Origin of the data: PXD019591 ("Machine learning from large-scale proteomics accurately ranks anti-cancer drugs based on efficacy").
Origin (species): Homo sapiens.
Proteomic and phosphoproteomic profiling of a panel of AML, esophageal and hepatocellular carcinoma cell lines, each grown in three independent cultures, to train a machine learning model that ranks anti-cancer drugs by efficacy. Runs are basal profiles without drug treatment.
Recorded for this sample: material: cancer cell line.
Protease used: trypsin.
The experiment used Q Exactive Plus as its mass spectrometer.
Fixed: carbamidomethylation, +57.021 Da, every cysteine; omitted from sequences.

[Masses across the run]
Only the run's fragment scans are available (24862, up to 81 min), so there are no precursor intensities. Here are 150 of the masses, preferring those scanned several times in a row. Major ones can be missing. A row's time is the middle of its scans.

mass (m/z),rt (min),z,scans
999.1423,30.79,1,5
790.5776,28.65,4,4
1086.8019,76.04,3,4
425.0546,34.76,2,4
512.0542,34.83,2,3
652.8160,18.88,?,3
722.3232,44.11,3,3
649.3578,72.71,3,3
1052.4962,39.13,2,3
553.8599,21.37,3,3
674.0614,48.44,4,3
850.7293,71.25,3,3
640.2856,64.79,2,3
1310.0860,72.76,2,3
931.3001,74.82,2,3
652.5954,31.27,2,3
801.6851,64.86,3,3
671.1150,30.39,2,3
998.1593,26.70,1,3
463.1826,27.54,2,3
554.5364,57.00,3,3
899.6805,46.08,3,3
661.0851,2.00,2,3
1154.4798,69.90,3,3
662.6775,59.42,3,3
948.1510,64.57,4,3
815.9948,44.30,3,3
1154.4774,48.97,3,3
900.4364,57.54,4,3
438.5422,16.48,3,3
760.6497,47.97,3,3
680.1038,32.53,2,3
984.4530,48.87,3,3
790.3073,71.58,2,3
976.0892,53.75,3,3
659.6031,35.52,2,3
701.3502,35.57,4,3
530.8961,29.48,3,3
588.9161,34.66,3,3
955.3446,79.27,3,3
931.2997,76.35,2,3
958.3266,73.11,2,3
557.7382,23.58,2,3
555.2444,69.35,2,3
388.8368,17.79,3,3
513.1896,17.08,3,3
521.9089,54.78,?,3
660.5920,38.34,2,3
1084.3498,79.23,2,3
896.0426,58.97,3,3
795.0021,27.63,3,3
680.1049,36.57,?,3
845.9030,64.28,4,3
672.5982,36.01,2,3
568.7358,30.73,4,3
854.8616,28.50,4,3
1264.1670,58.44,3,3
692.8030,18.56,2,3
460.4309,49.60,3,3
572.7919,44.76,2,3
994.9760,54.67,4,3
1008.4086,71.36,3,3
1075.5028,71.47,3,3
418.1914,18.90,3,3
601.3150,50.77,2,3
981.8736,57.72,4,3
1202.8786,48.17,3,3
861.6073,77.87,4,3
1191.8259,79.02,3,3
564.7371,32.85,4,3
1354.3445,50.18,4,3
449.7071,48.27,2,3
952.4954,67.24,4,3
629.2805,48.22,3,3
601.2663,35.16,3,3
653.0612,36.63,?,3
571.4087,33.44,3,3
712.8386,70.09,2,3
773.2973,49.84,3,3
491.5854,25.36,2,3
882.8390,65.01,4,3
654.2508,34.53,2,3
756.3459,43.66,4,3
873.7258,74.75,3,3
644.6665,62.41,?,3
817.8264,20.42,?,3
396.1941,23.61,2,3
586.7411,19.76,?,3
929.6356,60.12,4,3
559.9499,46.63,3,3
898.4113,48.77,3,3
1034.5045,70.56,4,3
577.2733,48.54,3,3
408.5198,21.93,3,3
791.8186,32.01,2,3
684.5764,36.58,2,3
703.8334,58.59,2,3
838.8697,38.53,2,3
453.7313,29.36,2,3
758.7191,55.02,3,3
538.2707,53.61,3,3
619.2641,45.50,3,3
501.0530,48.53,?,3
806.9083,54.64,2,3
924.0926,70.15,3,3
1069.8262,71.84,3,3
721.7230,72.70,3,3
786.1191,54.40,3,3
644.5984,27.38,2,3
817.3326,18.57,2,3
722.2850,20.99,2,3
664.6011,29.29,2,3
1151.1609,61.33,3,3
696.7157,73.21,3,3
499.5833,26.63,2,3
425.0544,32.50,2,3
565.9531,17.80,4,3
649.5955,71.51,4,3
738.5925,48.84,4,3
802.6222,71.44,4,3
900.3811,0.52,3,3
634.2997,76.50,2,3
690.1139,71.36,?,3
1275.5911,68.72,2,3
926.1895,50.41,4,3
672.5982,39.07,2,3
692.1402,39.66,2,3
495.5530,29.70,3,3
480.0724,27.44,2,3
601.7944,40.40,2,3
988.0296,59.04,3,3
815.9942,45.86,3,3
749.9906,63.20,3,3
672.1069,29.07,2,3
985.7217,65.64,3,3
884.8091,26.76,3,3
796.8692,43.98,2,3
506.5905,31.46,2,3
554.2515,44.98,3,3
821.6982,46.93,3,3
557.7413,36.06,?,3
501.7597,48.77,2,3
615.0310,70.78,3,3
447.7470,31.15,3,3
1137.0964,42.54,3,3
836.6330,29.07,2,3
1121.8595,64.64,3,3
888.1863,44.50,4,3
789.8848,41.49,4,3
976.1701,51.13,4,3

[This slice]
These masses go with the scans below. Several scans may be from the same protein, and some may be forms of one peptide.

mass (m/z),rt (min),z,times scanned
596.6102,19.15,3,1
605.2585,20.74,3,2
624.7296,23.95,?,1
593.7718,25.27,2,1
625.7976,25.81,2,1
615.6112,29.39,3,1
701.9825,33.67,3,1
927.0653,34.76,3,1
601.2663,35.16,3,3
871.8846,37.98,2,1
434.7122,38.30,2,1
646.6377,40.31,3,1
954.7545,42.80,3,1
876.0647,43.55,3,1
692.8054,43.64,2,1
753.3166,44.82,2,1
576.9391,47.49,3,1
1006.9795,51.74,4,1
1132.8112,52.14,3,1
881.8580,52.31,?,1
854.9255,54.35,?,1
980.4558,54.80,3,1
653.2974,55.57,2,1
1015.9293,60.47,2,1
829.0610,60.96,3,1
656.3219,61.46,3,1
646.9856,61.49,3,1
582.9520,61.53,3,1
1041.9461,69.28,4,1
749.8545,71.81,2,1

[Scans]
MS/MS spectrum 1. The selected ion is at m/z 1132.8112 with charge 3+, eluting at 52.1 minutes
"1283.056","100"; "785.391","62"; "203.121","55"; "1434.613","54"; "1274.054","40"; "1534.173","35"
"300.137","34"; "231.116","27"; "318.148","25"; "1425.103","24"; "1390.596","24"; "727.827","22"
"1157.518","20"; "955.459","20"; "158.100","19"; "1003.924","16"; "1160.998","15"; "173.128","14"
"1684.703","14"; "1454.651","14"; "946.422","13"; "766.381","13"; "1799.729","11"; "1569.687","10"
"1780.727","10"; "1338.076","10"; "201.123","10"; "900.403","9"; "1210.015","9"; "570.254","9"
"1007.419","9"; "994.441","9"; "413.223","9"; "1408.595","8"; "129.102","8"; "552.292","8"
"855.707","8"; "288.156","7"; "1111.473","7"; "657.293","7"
What each peak is:
785.391  y6
1157.518  y9
231.116  b2
318.148  b3
129.102  y1-H2O
570.254  y9-H2O 2+
1454.651  y12-H3PO4
727.827  y12-H3PO4 2+
1569.687  y13-H3PO4
1684.703  y14-H3PO4
1799.729  y15-H3PO4
1007.419  y17-H3PO4 2+
1160.998  y20-H3PO4 2+
1283.056  y22-H3PO4 2+
1434.613  y25-H3PO4 2+
300.137  b3-H2O
413.223  b4-H2O
203.121  a2
173.128  internal SI-CO
201.123  internal SI
288.156  internal SIS
552.292  internal PFGHL
Interpretation: MVSISSEPFGHLVDDDDIS(+79.97)DQEDHRSEEK (0.90)

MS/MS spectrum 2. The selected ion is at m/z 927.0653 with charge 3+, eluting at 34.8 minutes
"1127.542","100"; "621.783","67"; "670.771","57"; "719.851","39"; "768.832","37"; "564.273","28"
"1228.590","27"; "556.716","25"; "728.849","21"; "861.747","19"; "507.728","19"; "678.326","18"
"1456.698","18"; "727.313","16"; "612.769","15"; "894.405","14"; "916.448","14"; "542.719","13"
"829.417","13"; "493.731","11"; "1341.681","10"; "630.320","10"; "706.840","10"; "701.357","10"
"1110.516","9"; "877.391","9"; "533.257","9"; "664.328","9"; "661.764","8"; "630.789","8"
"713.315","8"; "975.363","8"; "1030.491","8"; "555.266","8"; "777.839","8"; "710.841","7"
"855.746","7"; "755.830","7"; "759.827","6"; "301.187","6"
What each peak is:
301.187  y3
630.320  y7
701.357  y8
829.417  y10
916.448  y11
1030.491  y12
1127.542  y13
564.273  y13 2+
1228.590  y14
1341.681  y15
1456.698  y16
728.849  y16 2+
1110.516  y13-NH3
555.266  y13-H2O 2+
719.851  y16-H2O 2+
975.363  b9-H3PO4
556.716  b10-H3PO4 2+
670.771  b12-H3PO4 2+
727.313  b13-H3PO4 2+
777.839  b14-H3PO4 2+
894.405  parent-H3PO4 3+
Interpretation: S(+79.97)RSHTS(+79.97)EGAHLDITPNSGAAGNSAGPK (0.30); else S(+79.97)RS(+79.97)HTSEGAHLDITPNSGAAGNSAGPK (0.25); else S(+79.97)RSHT(+79.97)SEGAHLDITPNSGAAGNSAGPK (0.15); else SRS(+79.97)HTS(+79.97)EGAHLDITPNSGAAGNSAGPK (0.10)
Localization is not certain.

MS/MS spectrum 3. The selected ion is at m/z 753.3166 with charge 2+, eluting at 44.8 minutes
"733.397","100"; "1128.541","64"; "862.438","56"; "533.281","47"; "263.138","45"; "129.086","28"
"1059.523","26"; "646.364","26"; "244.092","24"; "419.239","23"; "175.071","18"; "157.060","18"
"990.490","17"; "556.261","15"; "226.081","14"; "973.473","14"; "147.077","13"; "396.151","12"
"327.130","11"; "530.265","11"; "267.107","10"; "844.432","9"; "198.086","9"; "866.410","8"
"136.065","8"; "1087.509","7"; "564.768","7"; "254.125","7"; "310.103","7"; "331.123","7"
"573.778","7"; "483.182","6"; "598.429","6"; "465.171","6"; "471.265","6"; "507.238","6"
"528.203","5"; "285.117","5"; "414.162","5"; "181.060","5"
What each peak is:
263.138  y2
419.239  y3
533.281  y4
646.364  y5
733.397  y6
862.438  y7
990.490  y8
175.071  b2
844.432  y7-H2O
973.473  y8-NH3
1059.523  y9-H3PO4
530.265  y9-H3PO4 2+
573.778  y10-H3PO4 2+
157.060  b2-H2O
244.092  b3-H2O
331.123  b4-H2O
147.077  a2
471.265  internal SLNR
Interpretation: SSSSS(+79.97)QESLNRPF (0.95)

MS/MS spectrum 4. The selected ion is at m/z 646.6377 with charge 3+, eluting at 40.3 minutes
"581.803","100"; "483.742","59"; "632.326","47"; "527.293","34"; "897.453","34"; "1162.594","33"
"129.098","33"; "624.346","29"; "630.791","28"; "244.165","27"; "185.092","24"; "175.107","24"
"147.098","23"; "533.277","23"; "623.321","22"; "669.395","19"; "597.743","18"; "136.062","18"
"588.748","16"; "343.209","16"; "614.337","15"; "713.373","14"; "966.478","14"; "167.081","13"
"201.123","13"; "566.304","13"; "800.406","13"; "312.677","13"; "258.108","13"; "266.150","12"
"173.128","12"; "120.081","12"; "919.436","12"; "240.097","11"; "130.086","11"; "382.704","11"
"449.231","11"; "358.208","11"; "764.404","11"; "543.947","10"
What each peak is:
244.165  y2
358.208  y3
566.304  y5
713.373  y6
800.406  y7
897.453  y8
449.231  y8 2+
630.791  y11 2+
130.086  y1-NH3
966.478  y9-H3PO4
483.742  y9-H3PO4 2+
533.277  y10-H3PO4 2+
1162.594  y11-H3PO4
581.803  y11-H3PO4 2+
632.326  y12-H3PO4 2+
258.108  b3-H2O
167.081  internal PS-H2O
173.128  internal TV-CO
185.092  internal PS
201.123  internal TV
120.081  Imm-F
Interpretation: SSTTTVTPVS(+79.97)PSFAHNPK (0.99)

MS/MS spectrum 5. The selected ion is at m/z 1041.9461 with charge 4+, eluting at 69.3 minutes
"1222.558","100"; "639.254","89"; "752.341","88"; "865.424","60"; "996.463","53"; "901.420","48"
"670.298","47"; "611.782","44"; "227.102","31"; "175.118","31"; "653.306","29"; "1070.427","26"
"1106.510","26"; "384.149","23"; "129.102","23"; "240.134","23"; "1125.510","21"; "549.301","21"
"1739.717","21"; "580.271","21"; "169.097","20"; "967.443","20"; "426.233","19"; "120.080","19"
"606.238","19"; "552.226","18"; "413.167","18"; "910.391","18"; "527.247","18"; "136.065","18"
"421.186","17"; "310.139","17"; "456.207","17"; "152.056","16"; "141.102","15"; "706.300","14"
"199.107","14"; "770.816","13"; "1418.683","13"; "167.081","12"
What each peak is:
175.118  y1
421.186  y3
552.226  y4
639.254  y5
752.341  y6
865.424  y7
996.463  y8
1125.510  y9
1222.558  y10
611.782  y10 2+
670.298  b6
706.300  b13 2+
770.816  b14 2+
1739.717  b16
653.306  y11-H3PO4 2+
1418.683  y12-H3PO4
901.420  y16-H3PO4 2+
240.134  b2-H2O
169.097  b3-H2O 2+
227.102  b4-NH3 2+
384.149  internal PNGD
413.167  internal EPDA
456.207  internal PAATD
527.247  internal PAATDA
Interpretation: KEPDAEPAEGEEEEAQPAATDAPNGDLT(+79.97)PEMILSMMDR (0.90)

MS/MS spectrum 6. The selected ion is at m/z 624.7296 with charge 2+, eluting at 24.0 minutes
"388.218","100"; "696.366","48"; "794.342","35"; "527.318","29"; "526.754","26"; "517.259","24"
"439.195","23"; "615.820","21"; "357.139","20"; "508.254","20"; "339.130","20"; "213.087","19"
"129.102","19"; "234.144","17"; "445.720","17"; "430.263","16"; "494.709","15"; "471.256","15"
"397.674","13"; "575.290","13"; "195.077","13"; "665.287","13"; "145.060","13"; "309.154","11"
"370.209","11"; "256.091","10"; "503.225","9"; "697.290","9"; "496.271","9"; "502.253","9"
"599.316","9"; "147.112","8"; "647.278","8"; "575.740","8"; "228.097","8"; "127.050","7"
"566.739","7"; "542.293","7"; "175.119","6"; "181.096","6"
What each peak is:
147.112  y1
234.144  y2
388.218  y4
697.290  y7
794.342  y8
397.674  y8 2+
145.060  b2
129.102  y1-H2O
370.209  y4-H2O
471.256  y5-H3PO4
542.293  y6-H3PO4
599.316  y7-H3PO4
696.366  y8-H3PO4
439.195  y9-H3PO4 2+
127.050  b2-H2O
256.091  b3-H2O
357.139  b4-H3PO4
575.740  parent-H3PO4 2+
Interpretation: GSET(+79.97)PGAT(+79.97)PGSK (0.70); else GS(+79.97)ETPGAT(+79.97)PGSK (0.30)
Localization is not certain.

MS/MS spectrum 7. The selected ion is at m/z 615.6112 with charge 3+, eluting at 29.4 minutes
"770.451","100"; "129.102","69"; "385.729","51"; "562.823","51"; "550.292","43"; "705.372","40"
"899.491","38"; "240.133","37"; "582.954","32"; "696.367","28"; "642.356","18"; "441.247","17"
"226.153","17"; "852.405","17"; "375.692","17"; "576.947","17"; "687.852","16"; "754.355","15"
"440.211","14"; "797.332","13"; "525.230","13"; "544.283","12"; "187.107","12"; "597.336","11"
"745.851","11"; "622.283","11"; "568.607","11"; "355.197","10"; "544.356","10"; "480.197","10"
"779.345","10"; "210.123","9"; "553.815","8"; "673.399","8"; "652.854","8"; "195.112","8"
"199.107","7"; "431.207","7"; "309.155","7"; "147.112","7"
What each peak is: nothing assigned
Interpretation: no peptide assigned

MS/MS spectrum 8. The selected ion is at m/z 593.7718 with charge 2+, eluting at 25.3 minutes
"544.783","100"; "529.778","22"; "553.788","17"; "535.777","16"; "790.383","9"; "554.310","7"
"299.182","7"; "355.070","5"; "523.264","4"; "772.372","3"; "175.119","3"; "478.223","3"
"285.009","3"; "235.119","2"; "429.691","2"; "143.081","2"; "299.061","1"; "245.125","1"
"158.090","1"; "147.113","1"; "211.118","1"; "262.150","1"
What each peak is:
175.119  y1
262.150  y2
143.081  b2
299.182  b3
158.090  y1-NH3
245.125  y2-NH3
790.383  y7-H3PO4
544.783  parent-H3PO4 2+
Interpretation: AARPSS(+79.97)FQSR (0.45); else AARPS(+79.97)SFQSR (0.45)
Localization is not certain.

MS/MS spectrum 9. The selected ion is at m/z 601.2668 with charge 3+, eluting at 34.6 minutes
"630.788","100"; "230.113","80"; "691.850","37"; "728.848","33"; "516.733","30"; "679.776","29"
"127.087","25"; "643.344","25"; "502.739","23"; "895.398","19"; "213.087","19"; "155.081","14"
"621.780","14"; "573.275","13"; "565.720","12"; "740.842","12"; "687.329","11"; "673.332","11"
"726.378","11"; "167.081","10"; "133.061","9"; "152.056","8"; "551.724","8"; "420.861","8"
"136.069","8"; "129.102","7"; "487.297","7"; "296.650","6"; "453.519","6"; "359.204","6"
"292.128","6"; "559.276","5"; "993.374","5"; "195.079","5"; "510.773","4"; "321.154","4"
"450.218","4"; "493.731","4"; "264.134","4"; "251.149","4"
What each peak is:
133.061  y1
230.113  y2
559.276  y5
993.374  b9
565.720  b10 2+
679.776  b12 2+
213.087  y2-NH3
450.218  b4-H3PO4
895.398  b9-H3PO4
516.733  b10-H3PO4 2+
573.275  b11-H3PO4 2+
630.788  b12-H3PO4 2+
687.329  b13-H3PO4 2+
251.149  internal HL
Interpretation: S(+79.97)RSHTSEGAHLDITPN (0.55); else SRS(+79.97)HTSEGAHLDITPN (0.40)
Localization is not certain.

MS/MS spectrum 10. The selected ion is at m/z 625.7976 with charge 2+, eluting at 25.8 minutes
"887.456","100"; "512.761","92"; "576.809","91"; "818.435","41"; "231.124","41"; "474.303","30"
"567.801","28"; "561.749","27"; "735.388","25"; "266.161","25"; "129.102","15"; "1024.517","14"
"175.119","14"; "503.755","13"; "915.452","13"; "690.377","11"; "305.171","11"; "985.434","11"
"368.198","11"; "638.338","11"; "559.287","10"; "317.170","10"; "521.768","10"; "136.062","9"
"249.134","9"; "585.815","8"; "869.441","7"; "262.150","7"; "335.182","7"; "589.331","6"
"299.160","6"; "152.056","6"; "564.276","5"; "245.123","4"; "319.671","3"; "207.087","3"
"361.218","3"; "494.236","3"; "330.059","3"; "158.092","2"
What each peak is:
175.119  y1
262.150  y2
361.218  y3
474.303  y4
589.331  y5
690.377  y6
818.435  y7
985.434  y8
561.749  y9 2+
266.161  b2
158.092  y1-NH3
245.123  y2-NH3
887.456  y8-H3PO4
1024.517  y9-H3PO4
512.761  y9-H3PO4 2+
249.134  b2-NH3
335.182  b3-H3PO4
576.809  parent-H3PO4 2+
Interpretation: KHS(+79.97)QTDLVSR (0.99)

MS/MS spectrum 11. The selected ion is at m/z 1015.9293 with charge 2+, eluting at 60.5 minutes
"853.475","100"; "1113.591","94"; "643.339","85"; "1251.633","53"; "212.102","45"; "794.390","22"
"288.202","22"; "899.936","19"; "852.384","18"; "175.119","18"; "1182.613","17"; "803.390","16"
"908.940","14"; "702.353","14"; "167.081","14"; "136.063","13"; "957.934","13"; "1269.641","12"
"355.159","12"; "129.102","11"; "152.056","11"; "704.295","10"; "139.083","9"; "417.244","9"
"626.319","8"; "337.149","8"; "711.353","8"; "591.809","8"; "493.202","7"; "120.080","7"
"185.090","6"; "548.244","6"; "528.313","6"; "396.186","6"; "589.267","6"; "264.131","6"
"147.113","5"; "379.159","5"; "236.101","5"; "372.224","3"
What each peak is:
175.119  y1
288.202  y2
417.244  y3
643.339  y5
853.475  y7
1113.591  y9
212.102  b2
396.186  b4
626.319  y5-NH3
1182.613  y10-H3PO4
591.809  y10-H3PO4 2+
1269.641  y11-H3PO4
379.159  b4-NH3
167.081  internal PS-H2O
185.090  internal PS
Interpretation: PNPSS(+79.97)TSS(+79.97)PYPLPEEIR (0.75); else PNPSST(+79.97)SS(+79.97)PYPLPEEIR (0.15); else PNPS(+79.97)STSS(+79.97)PYPLPEEIR (0.05)
Localization is not certain.

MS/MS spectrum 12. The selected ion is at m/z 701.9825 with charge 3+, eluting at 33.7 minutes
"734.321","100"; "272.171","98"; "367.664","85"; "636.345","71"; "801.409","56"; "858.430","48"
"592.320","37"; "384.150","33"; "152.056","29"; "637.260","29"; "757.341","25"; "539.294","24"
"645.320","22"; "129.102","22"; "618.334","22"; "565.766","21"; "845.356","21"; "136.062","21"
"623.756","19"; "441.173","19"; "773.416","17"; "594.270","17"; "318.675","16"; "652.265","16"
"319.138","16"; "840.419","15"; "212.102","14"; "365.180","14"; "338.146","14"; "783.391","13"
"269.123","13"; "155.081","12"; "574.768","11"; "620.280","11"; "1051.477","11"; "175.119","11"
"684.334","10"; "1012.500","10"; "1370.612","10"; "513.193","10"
What each peak is:
175.119  y1
272.171  y2
319.138  y5 2+
734.321  y6
367.664  y6 2+
623.756  y12 2+
652.265  y13 2+
645.320  b7
801.409  b9
858.430  b10
1012.500  b12
1370.612  b16
539.294  y5-H3PO4
636.345  y6-H3PO4
318.675  y6-H3PO4 2+
845.356  y7-H2O
1051.477  y11-H3PO4
574.768  y12-H3PO4 2+
684.334  b8-H2O
783.391  b9-H2O
840.419  b10-H2O
773.416  a9
155.081  internal GP
212.102  internal GPG
269.123  internal GPGG
384.150  internal PGGGD
513.193  internal PGGGDE
Interpretation: KSSEGGVGVGPGGGDEPPTS(+79.97)PR (0.85)

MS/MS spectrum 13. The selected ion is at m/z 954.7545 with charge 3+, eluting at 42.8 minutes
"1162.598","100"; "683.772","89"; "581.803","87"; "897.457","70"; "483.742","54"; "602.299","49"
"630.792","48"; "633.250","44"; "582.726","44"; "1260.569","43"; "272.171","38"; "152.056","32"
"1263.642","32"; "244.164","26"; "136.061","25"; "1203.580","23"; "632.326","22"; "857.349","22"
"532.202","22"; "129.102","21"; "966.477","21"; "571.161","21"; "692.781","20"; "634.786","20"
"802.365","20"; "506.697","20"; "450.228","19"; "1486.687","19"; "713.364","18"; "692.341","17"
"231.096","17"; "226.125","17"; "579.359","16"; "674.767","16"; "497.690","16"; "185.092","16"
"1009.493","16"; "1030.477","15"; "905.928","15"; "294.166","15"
What each peak is:
244.164  y2
713.364  y6
897.457  y8
1260.569  y11
630.792  y11 2+
294.166  b2
506.697  b8 2+
129.102  y1-H2O
966.477  y9-H3PO4
483.742  y9-H3PO4 2+
1162.598  y11-H3PO4
581.803  y11-H3PO4 2+
1263.642  y12-H3PO4
632.326  y12-H3PO4 2+
450.228  b4-H3PO4
497.690  b8-H2O 2+
692.781  b12-H2O 2+
185.092  internal PS
231.096  internal ET
Interpretation: RHS(+79.97)SETFSSTTTVTPVS(+79.97)PSFAHNPK (0.30); else RHSS(+79.97)ETFSSTTTVTPVS(+79.97)PSFAHNPK (0.25); else RHSSETFS(+79.97)STTTVTPVS(+79.97)PSFAHNPK (0.15); else RHSSET(+79.97)FSSTTTVTPVS(+79.97)PSFAHNPK (0.10)
Localization is not certain.

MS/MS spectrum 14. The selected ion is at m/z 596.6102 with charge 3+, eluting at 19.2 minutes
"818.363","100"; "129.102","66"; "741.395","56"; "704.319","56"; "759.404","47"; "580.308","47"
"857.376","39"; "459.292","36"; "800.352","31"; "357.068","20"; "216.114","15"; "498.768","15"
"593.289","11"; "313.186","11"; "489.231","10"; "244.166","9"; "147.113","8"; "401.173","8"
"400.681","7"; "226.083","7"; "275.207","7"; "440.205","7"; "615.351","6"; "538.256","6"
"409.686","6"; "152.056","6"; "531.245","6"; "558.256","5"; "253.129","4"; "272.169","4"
What each peak is:
147.113  y1
275.207  y2
459.292  y4
800.352  y7
400.681  y7 2+
857.376  y8
489.231  b5
704.319  b7
818.363  b8
409.686  b8 2+
538.256  b11 2+
129.102  y1-H2O
615.351  y6-H3PO4
759.404  y8-H3PO4
558.256  b6-H2O
401.173  b8-NH3 2+
313.186  internal PSK
Interpretation: KSTGDSQNLGSSS(+79.97)PSKK (0.90); else KSTGDSQNLGSS(+79.97)SPSKK (0.10)
Localization is not certain.

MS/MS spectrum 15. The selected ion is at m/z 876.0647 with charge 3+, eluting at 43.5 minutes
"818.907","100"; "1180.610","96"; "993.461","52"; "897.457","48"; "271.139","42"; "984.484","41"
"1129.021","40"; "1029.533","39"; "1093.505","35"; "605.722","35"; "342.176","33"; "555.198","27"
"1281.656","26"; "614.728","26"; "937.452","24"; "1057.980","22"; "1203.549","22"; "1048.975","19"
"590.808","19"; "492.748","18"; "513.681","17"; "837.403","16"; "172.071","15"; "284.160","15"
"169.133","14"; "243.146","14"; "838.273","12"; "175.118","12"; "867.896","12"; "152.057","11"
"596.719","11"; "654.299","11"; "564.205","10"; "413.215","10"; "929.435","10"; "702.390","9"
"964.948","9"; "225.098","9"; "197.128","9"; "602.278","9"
What each peak is:
897.457  y8
984.484  y9
492.748  y9 2+
1180.610  y11
590.808  y11 2+
1281.656  y12
225.098  b2
838.273  b7-H2O
513.681  b9-H2O 2+
564.205  b10-H2O 2+
614.728  b11-H2O 2+
284.160  internal PVS
654.299  internal PSFAHN
Interpretation: HSS(+79.97)ETFSSTTTVTPVSPSFAHNPK (0.20); else HSSET(+79.97)FSSTTTVTPVSPSFAHNPK (0.15); else HSSETFS(+79.97)STTTVTPVSPSFAHNPK (0.10)
Localization is not certain.

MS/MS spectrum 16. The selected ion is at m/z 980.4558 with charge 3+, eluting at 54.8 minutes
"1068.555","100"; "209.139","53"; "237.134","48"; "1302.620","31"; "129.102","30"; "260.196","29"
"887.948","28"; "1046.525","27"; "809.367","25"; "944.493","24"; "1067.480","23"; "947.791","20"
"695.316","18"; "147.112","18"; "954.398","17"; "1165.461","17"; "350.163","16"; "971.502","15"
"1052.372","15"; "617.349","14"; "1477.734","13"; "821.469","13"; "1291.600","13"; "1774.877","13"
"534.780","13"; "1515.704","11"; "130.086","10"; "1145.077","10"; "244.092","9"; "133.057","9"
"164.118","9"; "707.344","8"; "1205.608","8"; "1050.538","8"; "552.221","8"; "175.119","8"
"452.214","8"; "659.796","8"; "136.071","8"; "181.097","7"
What each peak is:
147.112  y1
260.196  y2
617.349  y5
971.502  y9
1068.555  y10
534.780  y10 2+
1205.608  y11
1477.734  y14
1774.877  y17
887.948  y17 2+
944.493  y18 2+
237.134  b2
1052.372  b9
1165.461  b10
129.102  y1-H2O
130.086  y1-NH3
1050.538  y10-H2O
350.163  b3-H2O
552.221  b5-H2O
954.398  b9-H3PO4
1067.480  b10-H3PO4
1291.600  b25-H3PO4 2+
209.139  a2
947.791  parent-H3PO4 3+
452.214  internal PPAAD
Interpretation: HVMSDS(+79.97)SLDLPTVSGQHPPAADIEDLK (0.35); else HVMS(+79.97)DSSLDLPTVSGQHPPAADIEDLK (0.30); else HVMSDSS(+79.97)LDLPTVSGQHPPAADIEDLK (0.25)
Localization is not certain.

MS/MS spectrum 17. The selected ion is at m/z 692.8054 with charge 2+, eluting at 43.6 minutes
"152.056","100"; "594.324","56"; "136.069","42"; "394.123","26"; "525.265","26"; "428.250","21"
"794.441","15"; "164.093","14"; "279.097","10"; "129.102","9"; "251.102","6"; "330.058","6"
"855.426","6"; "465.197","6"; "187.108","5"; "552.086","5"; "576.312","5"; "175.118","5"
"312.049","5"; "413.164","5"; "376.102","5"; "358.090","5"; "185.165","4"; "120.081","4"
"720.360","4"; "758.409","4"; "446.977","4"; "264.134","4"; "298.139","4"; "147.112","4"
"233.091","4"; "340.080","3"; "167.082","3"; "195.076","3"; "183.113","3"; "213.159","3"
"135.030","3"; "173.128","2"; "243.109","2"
What each peak is:
147.112  y1
428.250  y4
279.097  b2
394.123  b3
129.102  y1-H2O
594.324  y6-H3PO4
794.441  y8-H3PO4
251.102  a2
Interpretation: YDDVTVPS(+79.97)PPSK (0.80)

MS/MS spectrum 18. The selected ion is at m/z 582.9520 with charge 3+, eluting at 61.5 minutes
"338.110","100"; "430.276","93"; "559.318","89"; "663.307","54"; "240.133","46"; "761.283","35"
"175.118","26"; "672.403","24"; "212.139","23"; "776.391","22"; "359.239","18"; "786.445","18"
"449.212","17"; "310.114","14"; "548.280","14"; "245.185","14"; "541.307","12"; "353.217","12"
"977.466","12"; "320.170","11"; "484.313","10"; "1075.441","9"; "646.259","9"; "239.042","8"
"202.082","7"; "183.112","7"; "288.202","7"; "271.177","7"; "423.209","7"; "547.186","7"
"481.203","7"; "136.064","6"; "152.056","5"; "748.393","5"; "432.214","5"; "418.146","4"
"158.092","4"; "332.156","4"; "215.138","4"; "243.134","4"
What each peak is:
175.118  y1
288.202  y2
359.239  y3
430.276  y4
559.318  y5
672.403  y6
786.445  y7
418.146  b3
547.186  b4
646.259  b5
761.283  b6
481.203  b8 2+
1075.441  b9
158.092  y1-NH3
271.177  y2-NH3
541.307  y5-H2O
183.112  b2-H3PO4
320.170  b3-H3PO4
449.212  b4-H3PO4
548.280  b5-H3PO4
663.307  b6-H3PO4
332.156  b6-H3PO4 2+
776.391  b7-H3PO4
432.214  b8-H3PO4 2+
977.466  b9-H3PO4
202.082  internal SN
215.138  internal LE-CO
243.134  internal LE
Interpretation: S(+79.97)IHEVDISNLEAALR (0.99)

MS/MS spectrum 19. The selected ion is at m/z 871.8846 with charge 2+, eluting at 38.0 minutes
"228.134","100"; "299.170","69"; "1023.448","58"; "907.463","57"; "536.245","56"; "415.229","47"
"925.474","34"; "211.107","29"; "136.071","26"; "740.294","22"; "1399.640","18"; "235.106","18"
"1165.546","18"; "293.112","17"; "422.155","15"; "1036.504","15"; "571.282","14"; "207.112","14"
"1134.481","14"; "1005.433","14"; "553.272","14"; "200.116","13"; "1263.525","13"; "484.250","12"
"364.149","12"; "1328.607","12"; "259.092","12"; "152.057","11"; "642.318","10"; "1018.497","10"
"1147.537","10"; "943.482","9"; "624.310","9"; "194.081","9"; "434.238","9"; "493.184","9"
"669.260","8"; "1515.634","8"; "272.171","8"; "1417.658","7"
What each peak is:
415.229  y4
669.260  y6
740.294  y7
1023.448  y10
1515.634  y14
228.134  b2
299.170  b3
484.250  y5-H3PO4
571.282  y6-H3PO4
642.318  y7-H3PO4
925.474  y10-H3PO4
1005.433  y10-H2O
1134.481  y11-H2O
1263.525  y12-H2O
1417.658  y14-H3PO4
211.107  b2-NH3
207.112  internal AY-CO
235.106  internal AY
259.092  internal EE
293.112  internal YE
364.149  internal AYE
422.155  internal YEE
Interpretation: VQAYEEPSVASS(+79.97)PNGK (0.85)

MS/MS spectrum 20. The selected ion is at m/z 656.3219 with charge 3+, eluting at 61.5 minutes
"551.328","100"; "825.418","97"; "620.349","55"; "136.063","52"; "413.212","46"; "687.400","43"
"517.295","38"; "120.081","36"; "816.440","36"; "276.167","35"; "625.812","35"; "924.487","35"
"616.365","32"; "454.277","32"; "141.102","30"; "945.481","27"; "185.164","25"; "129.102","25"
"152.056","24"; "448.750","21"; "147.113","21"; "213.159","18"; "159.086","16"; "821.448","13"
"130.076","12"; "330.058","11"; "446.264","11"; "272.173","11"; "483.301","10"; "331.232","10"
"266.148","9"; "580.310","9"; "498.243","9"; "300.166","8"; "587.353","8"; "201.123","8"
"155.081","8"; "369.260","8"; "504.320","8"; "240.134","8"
What each peak is:
147.113  y1
331.232  y3
446.264  y4
517.295  y5
616.365  y6
687.400  y7
816.440  y8
945.481  y9
369.260  b3
483.301  b4
129.102  y1-H2O
120.081  b2-NH3 2+
825.418  b8-H3PO4
413.212  b8-H3PO4 2+
924.487  b9-H3PO4
185.164  internal VL-CO
213.159  internal VL
Interpretation: RVLNTGS(+79.97)DVEEAVADALK (0.70); else RVLNT(+79.97)GSDVEEAVADALK (0.30)
Localization is not certain.

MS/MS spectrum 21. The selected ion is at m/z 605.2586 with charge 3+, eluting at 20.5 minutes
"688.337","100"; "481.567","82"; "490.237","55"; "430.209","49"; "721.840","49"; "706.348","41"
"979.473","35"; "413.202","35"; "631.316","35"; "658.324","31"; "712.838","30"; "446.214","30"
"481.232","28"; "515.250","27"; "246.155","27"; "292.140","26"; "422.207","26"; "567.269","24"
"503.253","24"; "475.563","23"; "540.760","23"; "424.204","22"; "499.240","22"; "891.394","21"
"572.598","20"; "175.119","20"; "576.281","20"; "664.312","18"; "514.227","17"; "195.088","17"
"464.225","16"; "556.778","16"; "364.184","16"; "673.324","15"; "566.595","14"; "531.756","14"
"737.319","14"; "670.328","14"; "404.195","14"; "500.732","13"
What each peak is:
175.119  y1
246.155  y2
514.227  y16 3+
737.319  b8
891.394  b10
503.253  y5-H3PO4
631.316  y7-H3PO4
688.337  y8-H3PO4
413.202  y9-H3PO4 2+
979.473  y11-H3PO4
490.237  y11-H3PO4 2+
540.760  y12-H3PO4 2+
576.281  y13-H3PO4 2+
673.324  y15-H3PO4 2+
721.840  y16-H3PO4 2+
572.598  parent-H3PO4 3+
195.088  internal GH
292.140  internal PGH
464.225  internal PGHAT
Interpretation: GDTPGHATPGHGGATSS(+79.97)AR (0.50); else GDTPGHATPGHGGATS(+79.97)SAR (0.30); else GDTPGHATPGHGGAT(+79.97)SSAR (0.15)
Localization is not certain.

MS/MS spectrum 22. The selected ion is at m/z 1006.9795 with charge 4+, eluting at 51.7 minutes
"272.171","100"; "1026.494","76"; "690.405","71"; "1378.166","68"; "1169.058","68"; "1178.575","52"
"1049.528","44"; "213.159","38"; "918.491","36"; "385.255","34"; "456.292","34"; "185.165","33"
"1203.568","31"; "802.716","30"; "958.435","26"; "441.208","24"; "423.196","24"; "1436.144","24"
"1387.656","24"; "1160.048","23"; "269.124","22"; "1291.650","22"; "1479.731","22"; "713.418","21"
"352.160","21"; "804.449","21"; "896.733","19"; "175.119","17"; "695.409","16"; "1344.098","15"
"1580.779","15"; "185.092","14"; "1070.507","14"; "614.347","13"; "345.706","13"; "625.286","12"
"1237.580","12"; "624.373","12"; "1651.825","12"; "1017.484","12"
What each peak is:
175.119  y1
272.171  y2
385.255  y3
456.292  y4
690.405  y6
345.706  y6 2+
804.449  y7
918.491  y8
1049.528  y9
1178.575  y10
1291.650  y11
1479.731  y13
1580.779  y14
1651.825  y15
1026.494  y19 2+
1169.058  y22 2+
896.733  y25 3+
213.159  b2
713.418  b8
1017.484  y19-H2O 2+
1160.048  y22-H2O 2+
1203.568  y23-H3PO4 2+
1387.656  y27-H3PO4 2+
624.373  b7-H2O
695.409  b8-H2O
185.165  a2
185.092  internal PS
269.124  internal PGN
441.208  internal PGNTA
Interpretation: IVVGSSVAPGNTAPSPSS(+79.97)PTSPTSDATTSLEMNNPHAIPR (0.55); else IVVGSSVAPGNTAPSPSSPTS(+79.97)PTSDATTSLEMNNPHAIPR (0.20); else IVVGSSVAPGNTAPS(+79.97)PSSPTSPTSDATTSLEMNNPHAIPR (0.15)
Localization is not certain.

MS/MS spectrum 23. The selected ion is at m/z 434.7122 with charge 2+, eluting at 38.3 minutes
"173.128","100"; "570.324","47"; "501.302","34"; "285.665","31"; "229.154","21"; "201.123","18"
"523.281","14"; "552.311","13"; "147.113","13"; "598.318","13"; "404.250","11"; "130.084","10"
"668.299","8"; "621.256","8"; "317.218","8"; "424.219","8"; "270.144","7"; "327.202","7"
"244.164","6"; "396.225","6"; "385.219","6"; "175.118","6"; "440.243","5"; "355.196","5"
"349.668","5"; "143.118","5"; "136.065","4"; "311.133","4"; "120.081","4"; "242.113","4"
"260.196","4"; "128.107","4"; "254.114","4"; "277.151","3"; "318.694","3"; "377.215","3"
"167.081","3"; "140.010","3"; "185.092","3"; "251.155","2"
What each peak is:
147.113  y1
260.196  y2
317.218  y3
404.250  y4
501.302  y5
251.155  y5 2+
668.299  y6
201.123  b2
130.084  y1-NH3
570.324  y6-H3PO4
285.665  y6-H3PO4 2+
270.144  b3-H3PO4
173.128  a2
167.081  internal PS-H2O
185.092  internal PS
242.113  internal PSG
355.196  internal PSGL
Interpretation: SLS(+79.97)PSGLK (0.99)

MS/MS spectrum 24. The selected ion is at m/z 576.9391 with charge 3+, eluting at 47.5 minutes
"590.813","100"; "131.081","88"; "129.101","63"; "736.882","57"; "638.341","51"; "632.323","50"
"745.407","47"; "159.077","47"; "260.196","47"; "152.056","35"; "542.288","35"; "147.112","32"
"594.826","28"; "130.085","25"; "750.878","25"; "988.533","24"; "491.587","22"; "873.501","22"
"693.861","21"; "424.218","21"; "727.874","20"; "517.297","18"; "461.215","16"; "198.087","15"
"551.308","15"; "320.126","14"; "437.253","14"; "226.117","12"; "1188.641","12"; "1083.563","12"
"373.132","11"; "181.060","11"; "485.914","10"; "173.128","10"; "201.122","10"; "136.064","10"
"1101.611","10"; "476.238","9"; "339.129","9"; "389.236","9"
What each peak is:
147.112  y1
260.196  y2
389.236  y3
517.297  y4
632.323  y5
745.407  y6
873.501  y7
437.253  y7 2+
988.533  y8
1101.611  y9
551.308  y9 2+
1188.641  y10
594.826  y10 2+
638.341  y11 2+
159.077  b2
129.101  y1-H2O
130.085  y1-NH3
693.861  y12-NH3 2+
736.882  y13-H3PO4 2+
131.081  a2
173.128  internal SL-CO
201.122  internal SL
373.132  internal DQE
Interpretation: SAS(+79.97)QSSLDKLDQELK (0.98)

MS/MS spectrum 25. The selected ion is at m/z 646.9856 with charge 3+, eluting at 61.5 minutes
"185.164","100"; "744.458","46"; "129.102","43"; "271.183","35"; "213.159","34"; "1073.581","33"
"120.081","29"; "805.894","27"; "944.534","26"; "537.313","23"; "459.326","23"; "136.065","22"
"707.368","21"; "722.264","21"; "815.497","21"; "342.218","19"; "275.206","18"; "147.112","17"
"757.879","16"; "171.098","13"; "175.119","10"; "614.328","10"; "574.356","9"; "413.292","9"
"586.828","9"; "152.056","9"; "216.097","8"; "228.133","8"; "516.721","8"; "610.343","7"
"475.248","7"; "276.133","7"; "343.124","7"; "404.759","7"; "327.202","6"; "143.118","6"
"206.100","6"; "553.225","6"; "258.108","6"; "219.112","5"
What each peak is:
147.112  y1
275.206  y2
459.326  y4
574.356  y5
744.458  y7
815.497  y8
944.534  y9
1073.581  y10
586.828  y11 2+
213.159  b2
327.202  b3
129.102  y1-H2O
707.368  y14-H3PO4 2+
757.879  y15-H3PO4 2+
185.164  a2
614.328  parent-H3PO4 3+
216.097  internal NT
228.133  internal LN
258.108  internal ADA
Interpretation: VLNTGS(+79.97)DVEEAVADALKK (0.90); else VLNT(+79.97)GSDVEEAVADALKK (0.05)
Localization is not certain.

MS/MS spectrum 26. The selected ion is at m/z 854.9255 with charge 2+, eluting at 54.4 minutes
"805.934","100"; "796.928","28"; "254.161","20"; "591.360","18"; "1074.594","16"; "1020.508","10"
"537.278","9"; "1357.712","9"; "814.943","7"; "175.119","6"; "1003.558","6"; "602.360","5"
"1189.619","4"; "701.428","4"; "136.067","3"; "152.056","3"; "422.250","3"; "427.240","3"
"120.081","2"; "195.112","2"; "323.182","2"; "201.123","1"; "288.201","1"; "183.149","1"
What each peak is:
175.119  y1
288.201  y2
591.360  y5
1003.558  y9
1074.594  y10
1189.619  y11
254.161  b2
1357.712  y13-H3PO4
323.182  b3-H3PO4
422.250  b4-H3PO4
537.278  b5-H3PO4
1020.508  b10-H3PO4
805.934  parent-H3PO4 2+
201.123  internal VT
120.081  Imm-F
Interpretation: RPS(+79.97)VDAPVTDVGFLR (0.99)

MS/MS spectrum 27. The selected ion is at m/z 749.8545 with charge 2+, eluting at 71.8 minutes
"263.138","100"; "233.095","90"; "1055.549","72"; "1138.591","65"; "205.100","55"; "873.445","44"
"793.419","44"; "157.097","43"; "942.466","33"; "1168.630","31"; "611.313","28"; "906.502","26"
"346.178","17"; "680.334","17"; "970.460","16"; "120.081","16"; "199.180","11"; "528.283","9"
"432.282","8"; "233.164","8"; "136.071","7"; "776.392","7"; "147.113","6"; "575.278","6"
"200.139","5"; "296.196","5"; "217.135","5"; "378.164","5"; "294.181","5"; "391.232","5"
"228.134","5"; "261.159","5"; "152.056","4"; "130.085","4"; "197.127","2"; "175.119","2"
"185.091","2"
What each peak is:
263.138  y2
378.164  y3
776.392  y6
873.445  y7
233.095  b2
346.178  b3
942.466  y8-H3PO4
1055.549  y9-H3PO4
1168.630  y10-H3PO4
528.283  b5-H3PO4
1138.591  b10-H3PO4
205.100  a2
611.313  internal PERLD
120.081  Imm-F
Interpretation: TMIIS(+79.97)PERLDPF (0.99)

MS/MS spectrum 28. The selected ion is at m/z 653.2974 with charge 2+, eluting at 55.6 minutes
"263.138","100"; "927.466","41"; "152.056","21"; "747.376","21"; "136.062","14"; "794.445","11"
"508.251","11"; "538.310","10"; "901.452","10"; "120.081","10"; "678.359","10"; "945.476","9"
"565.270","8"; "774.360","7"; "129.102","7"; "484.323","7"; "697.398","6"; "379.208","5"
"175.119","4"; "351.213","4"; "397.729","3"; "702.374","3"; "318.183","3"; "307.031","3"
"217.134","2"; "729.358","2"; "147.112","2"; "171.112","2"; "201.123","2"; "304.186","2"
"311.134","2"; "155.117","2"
What each peak is:
263.138  y2
171.112  b2
379.208  b4
508.251  b5
565.270  b6
678.359  b7
747.376  b8-H3PO4
945.476  b10-H3PO4
351.213  a4
120.081  Imm-F
Interpretation: LGAHEGLS(+79.97)PTPF (0.90); else LGAHEGLSPT(+79.97)PF (0.05)
Localization is not certain.

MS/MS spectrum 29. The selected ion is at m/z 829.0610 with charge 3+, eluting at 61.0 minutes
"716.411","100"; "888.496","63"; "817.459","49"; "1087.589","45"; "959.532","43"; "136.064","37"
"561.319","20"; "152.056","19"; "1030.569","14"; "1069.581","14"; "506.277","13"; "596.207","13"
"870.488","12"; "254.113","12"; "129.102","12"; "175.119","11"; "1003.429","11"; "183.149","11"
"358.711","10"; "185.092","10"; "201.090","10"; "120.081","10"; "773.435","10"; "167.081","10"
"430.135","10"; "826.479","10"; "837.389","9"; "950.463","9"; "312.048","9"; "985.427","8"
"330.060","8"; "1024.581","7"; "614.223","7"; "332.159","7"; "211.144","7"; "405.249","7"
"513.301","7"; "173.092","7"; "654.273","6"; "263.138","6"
What each peak is:
175.119  y1
506.277  y4
716.411  y6
358.711  y6 2+
817.459  y7
888.496  y8
959.532  y9
1030.569  y10
1087.589  y11
263.138  b2
430.135  b3
614.223  b5
870.488  y8-H2O
1069.581  y11-H2O
332.159  b3-H3PO4
596.207  b5-H2O
1003.429  b10-H3PO4
167.081  internal PS-H2O
173.092  internal AT
183.149  internal PI-CO
185.092  internal PS
211.144  internal PI
Interpretation: VYS(+79.97)PSPSSESPSLGAAATPIIMSR (0.95)

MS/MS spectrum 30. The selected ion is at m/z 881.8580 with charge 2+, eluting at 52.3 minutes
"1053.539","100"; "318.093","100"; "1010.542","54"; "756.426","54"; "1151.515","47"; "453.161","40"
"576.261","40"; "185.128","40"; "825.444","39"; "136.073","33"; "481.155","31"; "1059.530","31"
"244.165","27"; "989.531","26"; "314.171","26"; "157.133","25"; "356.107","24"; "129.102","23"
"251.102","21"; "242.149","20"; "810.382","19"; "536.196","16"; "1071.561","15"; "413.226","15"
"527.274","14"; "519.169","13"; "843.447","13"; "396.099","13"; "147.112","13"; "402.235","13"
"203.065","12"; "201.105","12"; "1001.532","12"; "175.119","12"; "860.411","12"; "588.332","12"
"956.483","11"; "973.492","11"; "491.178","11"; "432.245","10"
What each peak is:
147.112  y1
244.165  y2
402.235  y4
588.332  y6
756.426  y8
1151.515  y11
576.261  y11 2+
203.065  b2
318.093  b3
481.155  b4
129.102  y1-H2O
825.444  y9-H3PO4
413.226  y9-H3PO4 2+
956.483  y10-H3PO4
1053.539  y11-H3PO4
527.274  y11-H3PO4 2+
453.161  a4
396.099  internal PMS(+79.97)
Interpretation: SDDYMPMS(+79.97)PASVSAPK (0.99)

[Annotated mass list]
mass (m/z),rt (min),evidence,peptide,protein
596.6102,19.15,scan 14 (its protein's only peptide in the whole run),KSTGDSQNLGSSS(+79.97)PSKK (site uncertain),GAS7 (rests on one peptide)
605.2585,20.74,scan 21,GDTPGHATPGHGGATSS(+79.97)AR (site uncertain),SF3B1
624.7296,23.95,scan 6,GSET(+79.97)PGAT(+79.97)PGSK (site uncertain),SF3B1
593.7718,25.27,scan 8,AARPSS(+79.97)FQSR (site uncertain),OGFR
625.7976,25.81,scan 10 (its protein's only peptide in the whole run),KHS(+79.97)QTDLVSR,TP53I11 (rests on one peptide)
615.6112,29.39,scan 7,unknown,-
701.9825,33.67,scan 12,KSSEGGVGVGPGGGDEPPTS(+79.97)PR,IRS2
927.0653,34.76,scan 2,S(+79.97)RSHTS(+79.97)EGAHLDITPNSGAAGNSAGPK (only a guess),"NDRG1, if the peptide is right"
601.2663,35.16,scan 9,S(+79.97)RSHTSEGAHLDITPN (site uncertain),NDRG1
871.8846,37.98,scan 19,VQAYEEPSVASS(+79.97)PNGK,POP1
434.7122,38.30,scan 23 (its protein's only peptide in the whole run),SLS(+79.97)PSGLK,CPAP (rests on one peptide)
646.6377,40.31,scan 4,SSTTTVTPVS(+79.97)PSFAHNPK,IRS2
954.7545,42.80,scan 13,RHS(+79.97)SETFSSTTTVTPVS(+79.97)PSFAHNPK (only a guess),"IRS2, if the peptide is right"
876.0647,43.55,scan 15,HSS(+79.97)ETFSSTTTVTPVSPSFAHNPK (only a guess),"IRS2, if the peptide is right"
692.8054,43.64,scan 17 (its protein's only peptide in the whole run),YDDVTVPS(+79.97)PPSK (uncertain),"METTL16, if the peptide is right (rests on one peptide)"
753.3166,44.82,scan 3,SSSSS(+79.97)QESLNRPF,CLASP2
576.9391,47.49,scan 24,SAS(+79.97)QSSLDKLDQELK,SPAG9
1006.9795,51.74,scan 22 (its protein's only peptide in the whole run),IVVGSSVAPGNTAPSPSS(+79.97)PTSPTSDATTSLEMNNPHAIPR (site uncertain),NUMB (rests on one peptide)
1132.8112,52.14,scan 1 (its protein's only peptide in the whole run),MVSISSEPFGHLVDDDDIS(+79.97)DQEDHRSEEK,EIPR1 (rests on one peptide)
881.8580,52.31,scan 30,SDDYMPMS(+79.97)PASVSAPK,IRS2
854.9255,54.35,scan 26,RPS(+79.97)VDAPVTDVGFLR,BEGAIN
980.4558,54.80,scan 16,HVMSDS(+79.97)SLDLPTVSGQHPPAADIEDLK (site uncertain),SYNRG
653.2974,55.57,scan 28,LGAHEGLS(+79.97)PTPF (site uncertain),TCF12
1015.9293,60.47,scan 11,PNPSS(+79.97)TSS(+79.97)PYPLPEEIR (site uncertain),SKAP2
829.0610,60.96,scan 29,VYS(+79.97)PSPSSESPSLGAAATPIIMSR,RAP1GAP2
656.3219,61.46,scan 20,RVLNTGS(+79.97)DVEEAVADALK (site uncertain),CLASP2
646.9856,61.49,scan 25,VLNTGS(+79.97)DVEEAVADALKK (site uncertain),CLASP2
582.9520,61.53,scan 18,S(+79.97)IHEVDISNLEAALR,PLEKHA6
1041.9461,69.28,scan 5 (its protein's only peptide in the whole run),KEPDAEPAEGEEEEAQPAATDAPNGDLT(+79.97)PEMILSMMDR,CTCF (rests on one peptide)
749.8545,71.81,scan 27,TMIIS(+79.97)PERLDPF,SF3B1

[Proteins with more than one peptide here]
- Scans 3, 20 and 25: 3 peptides of CLIP-associating protein 2 (CLASP2, O75122). These scans cover residues 323-335 and 590-608 of its 1294 residues.
- Scans 4, 12 and 30: 3 peptides of Insulin receptor substrate 2 (IRS2, Q9Y4H2). These scans cover residues 672-687, 1153-1170 and 1184-1205 of its 1338 residues. Scans 13 and 15 may belong here too.
- Scans 6, 21 and 27: 3 peptides of Splicing factor 3B subunit 1 (SF3B1, O75533). These scans cover residues 125-136, 241-252 and 271-289 of its 1304 residues.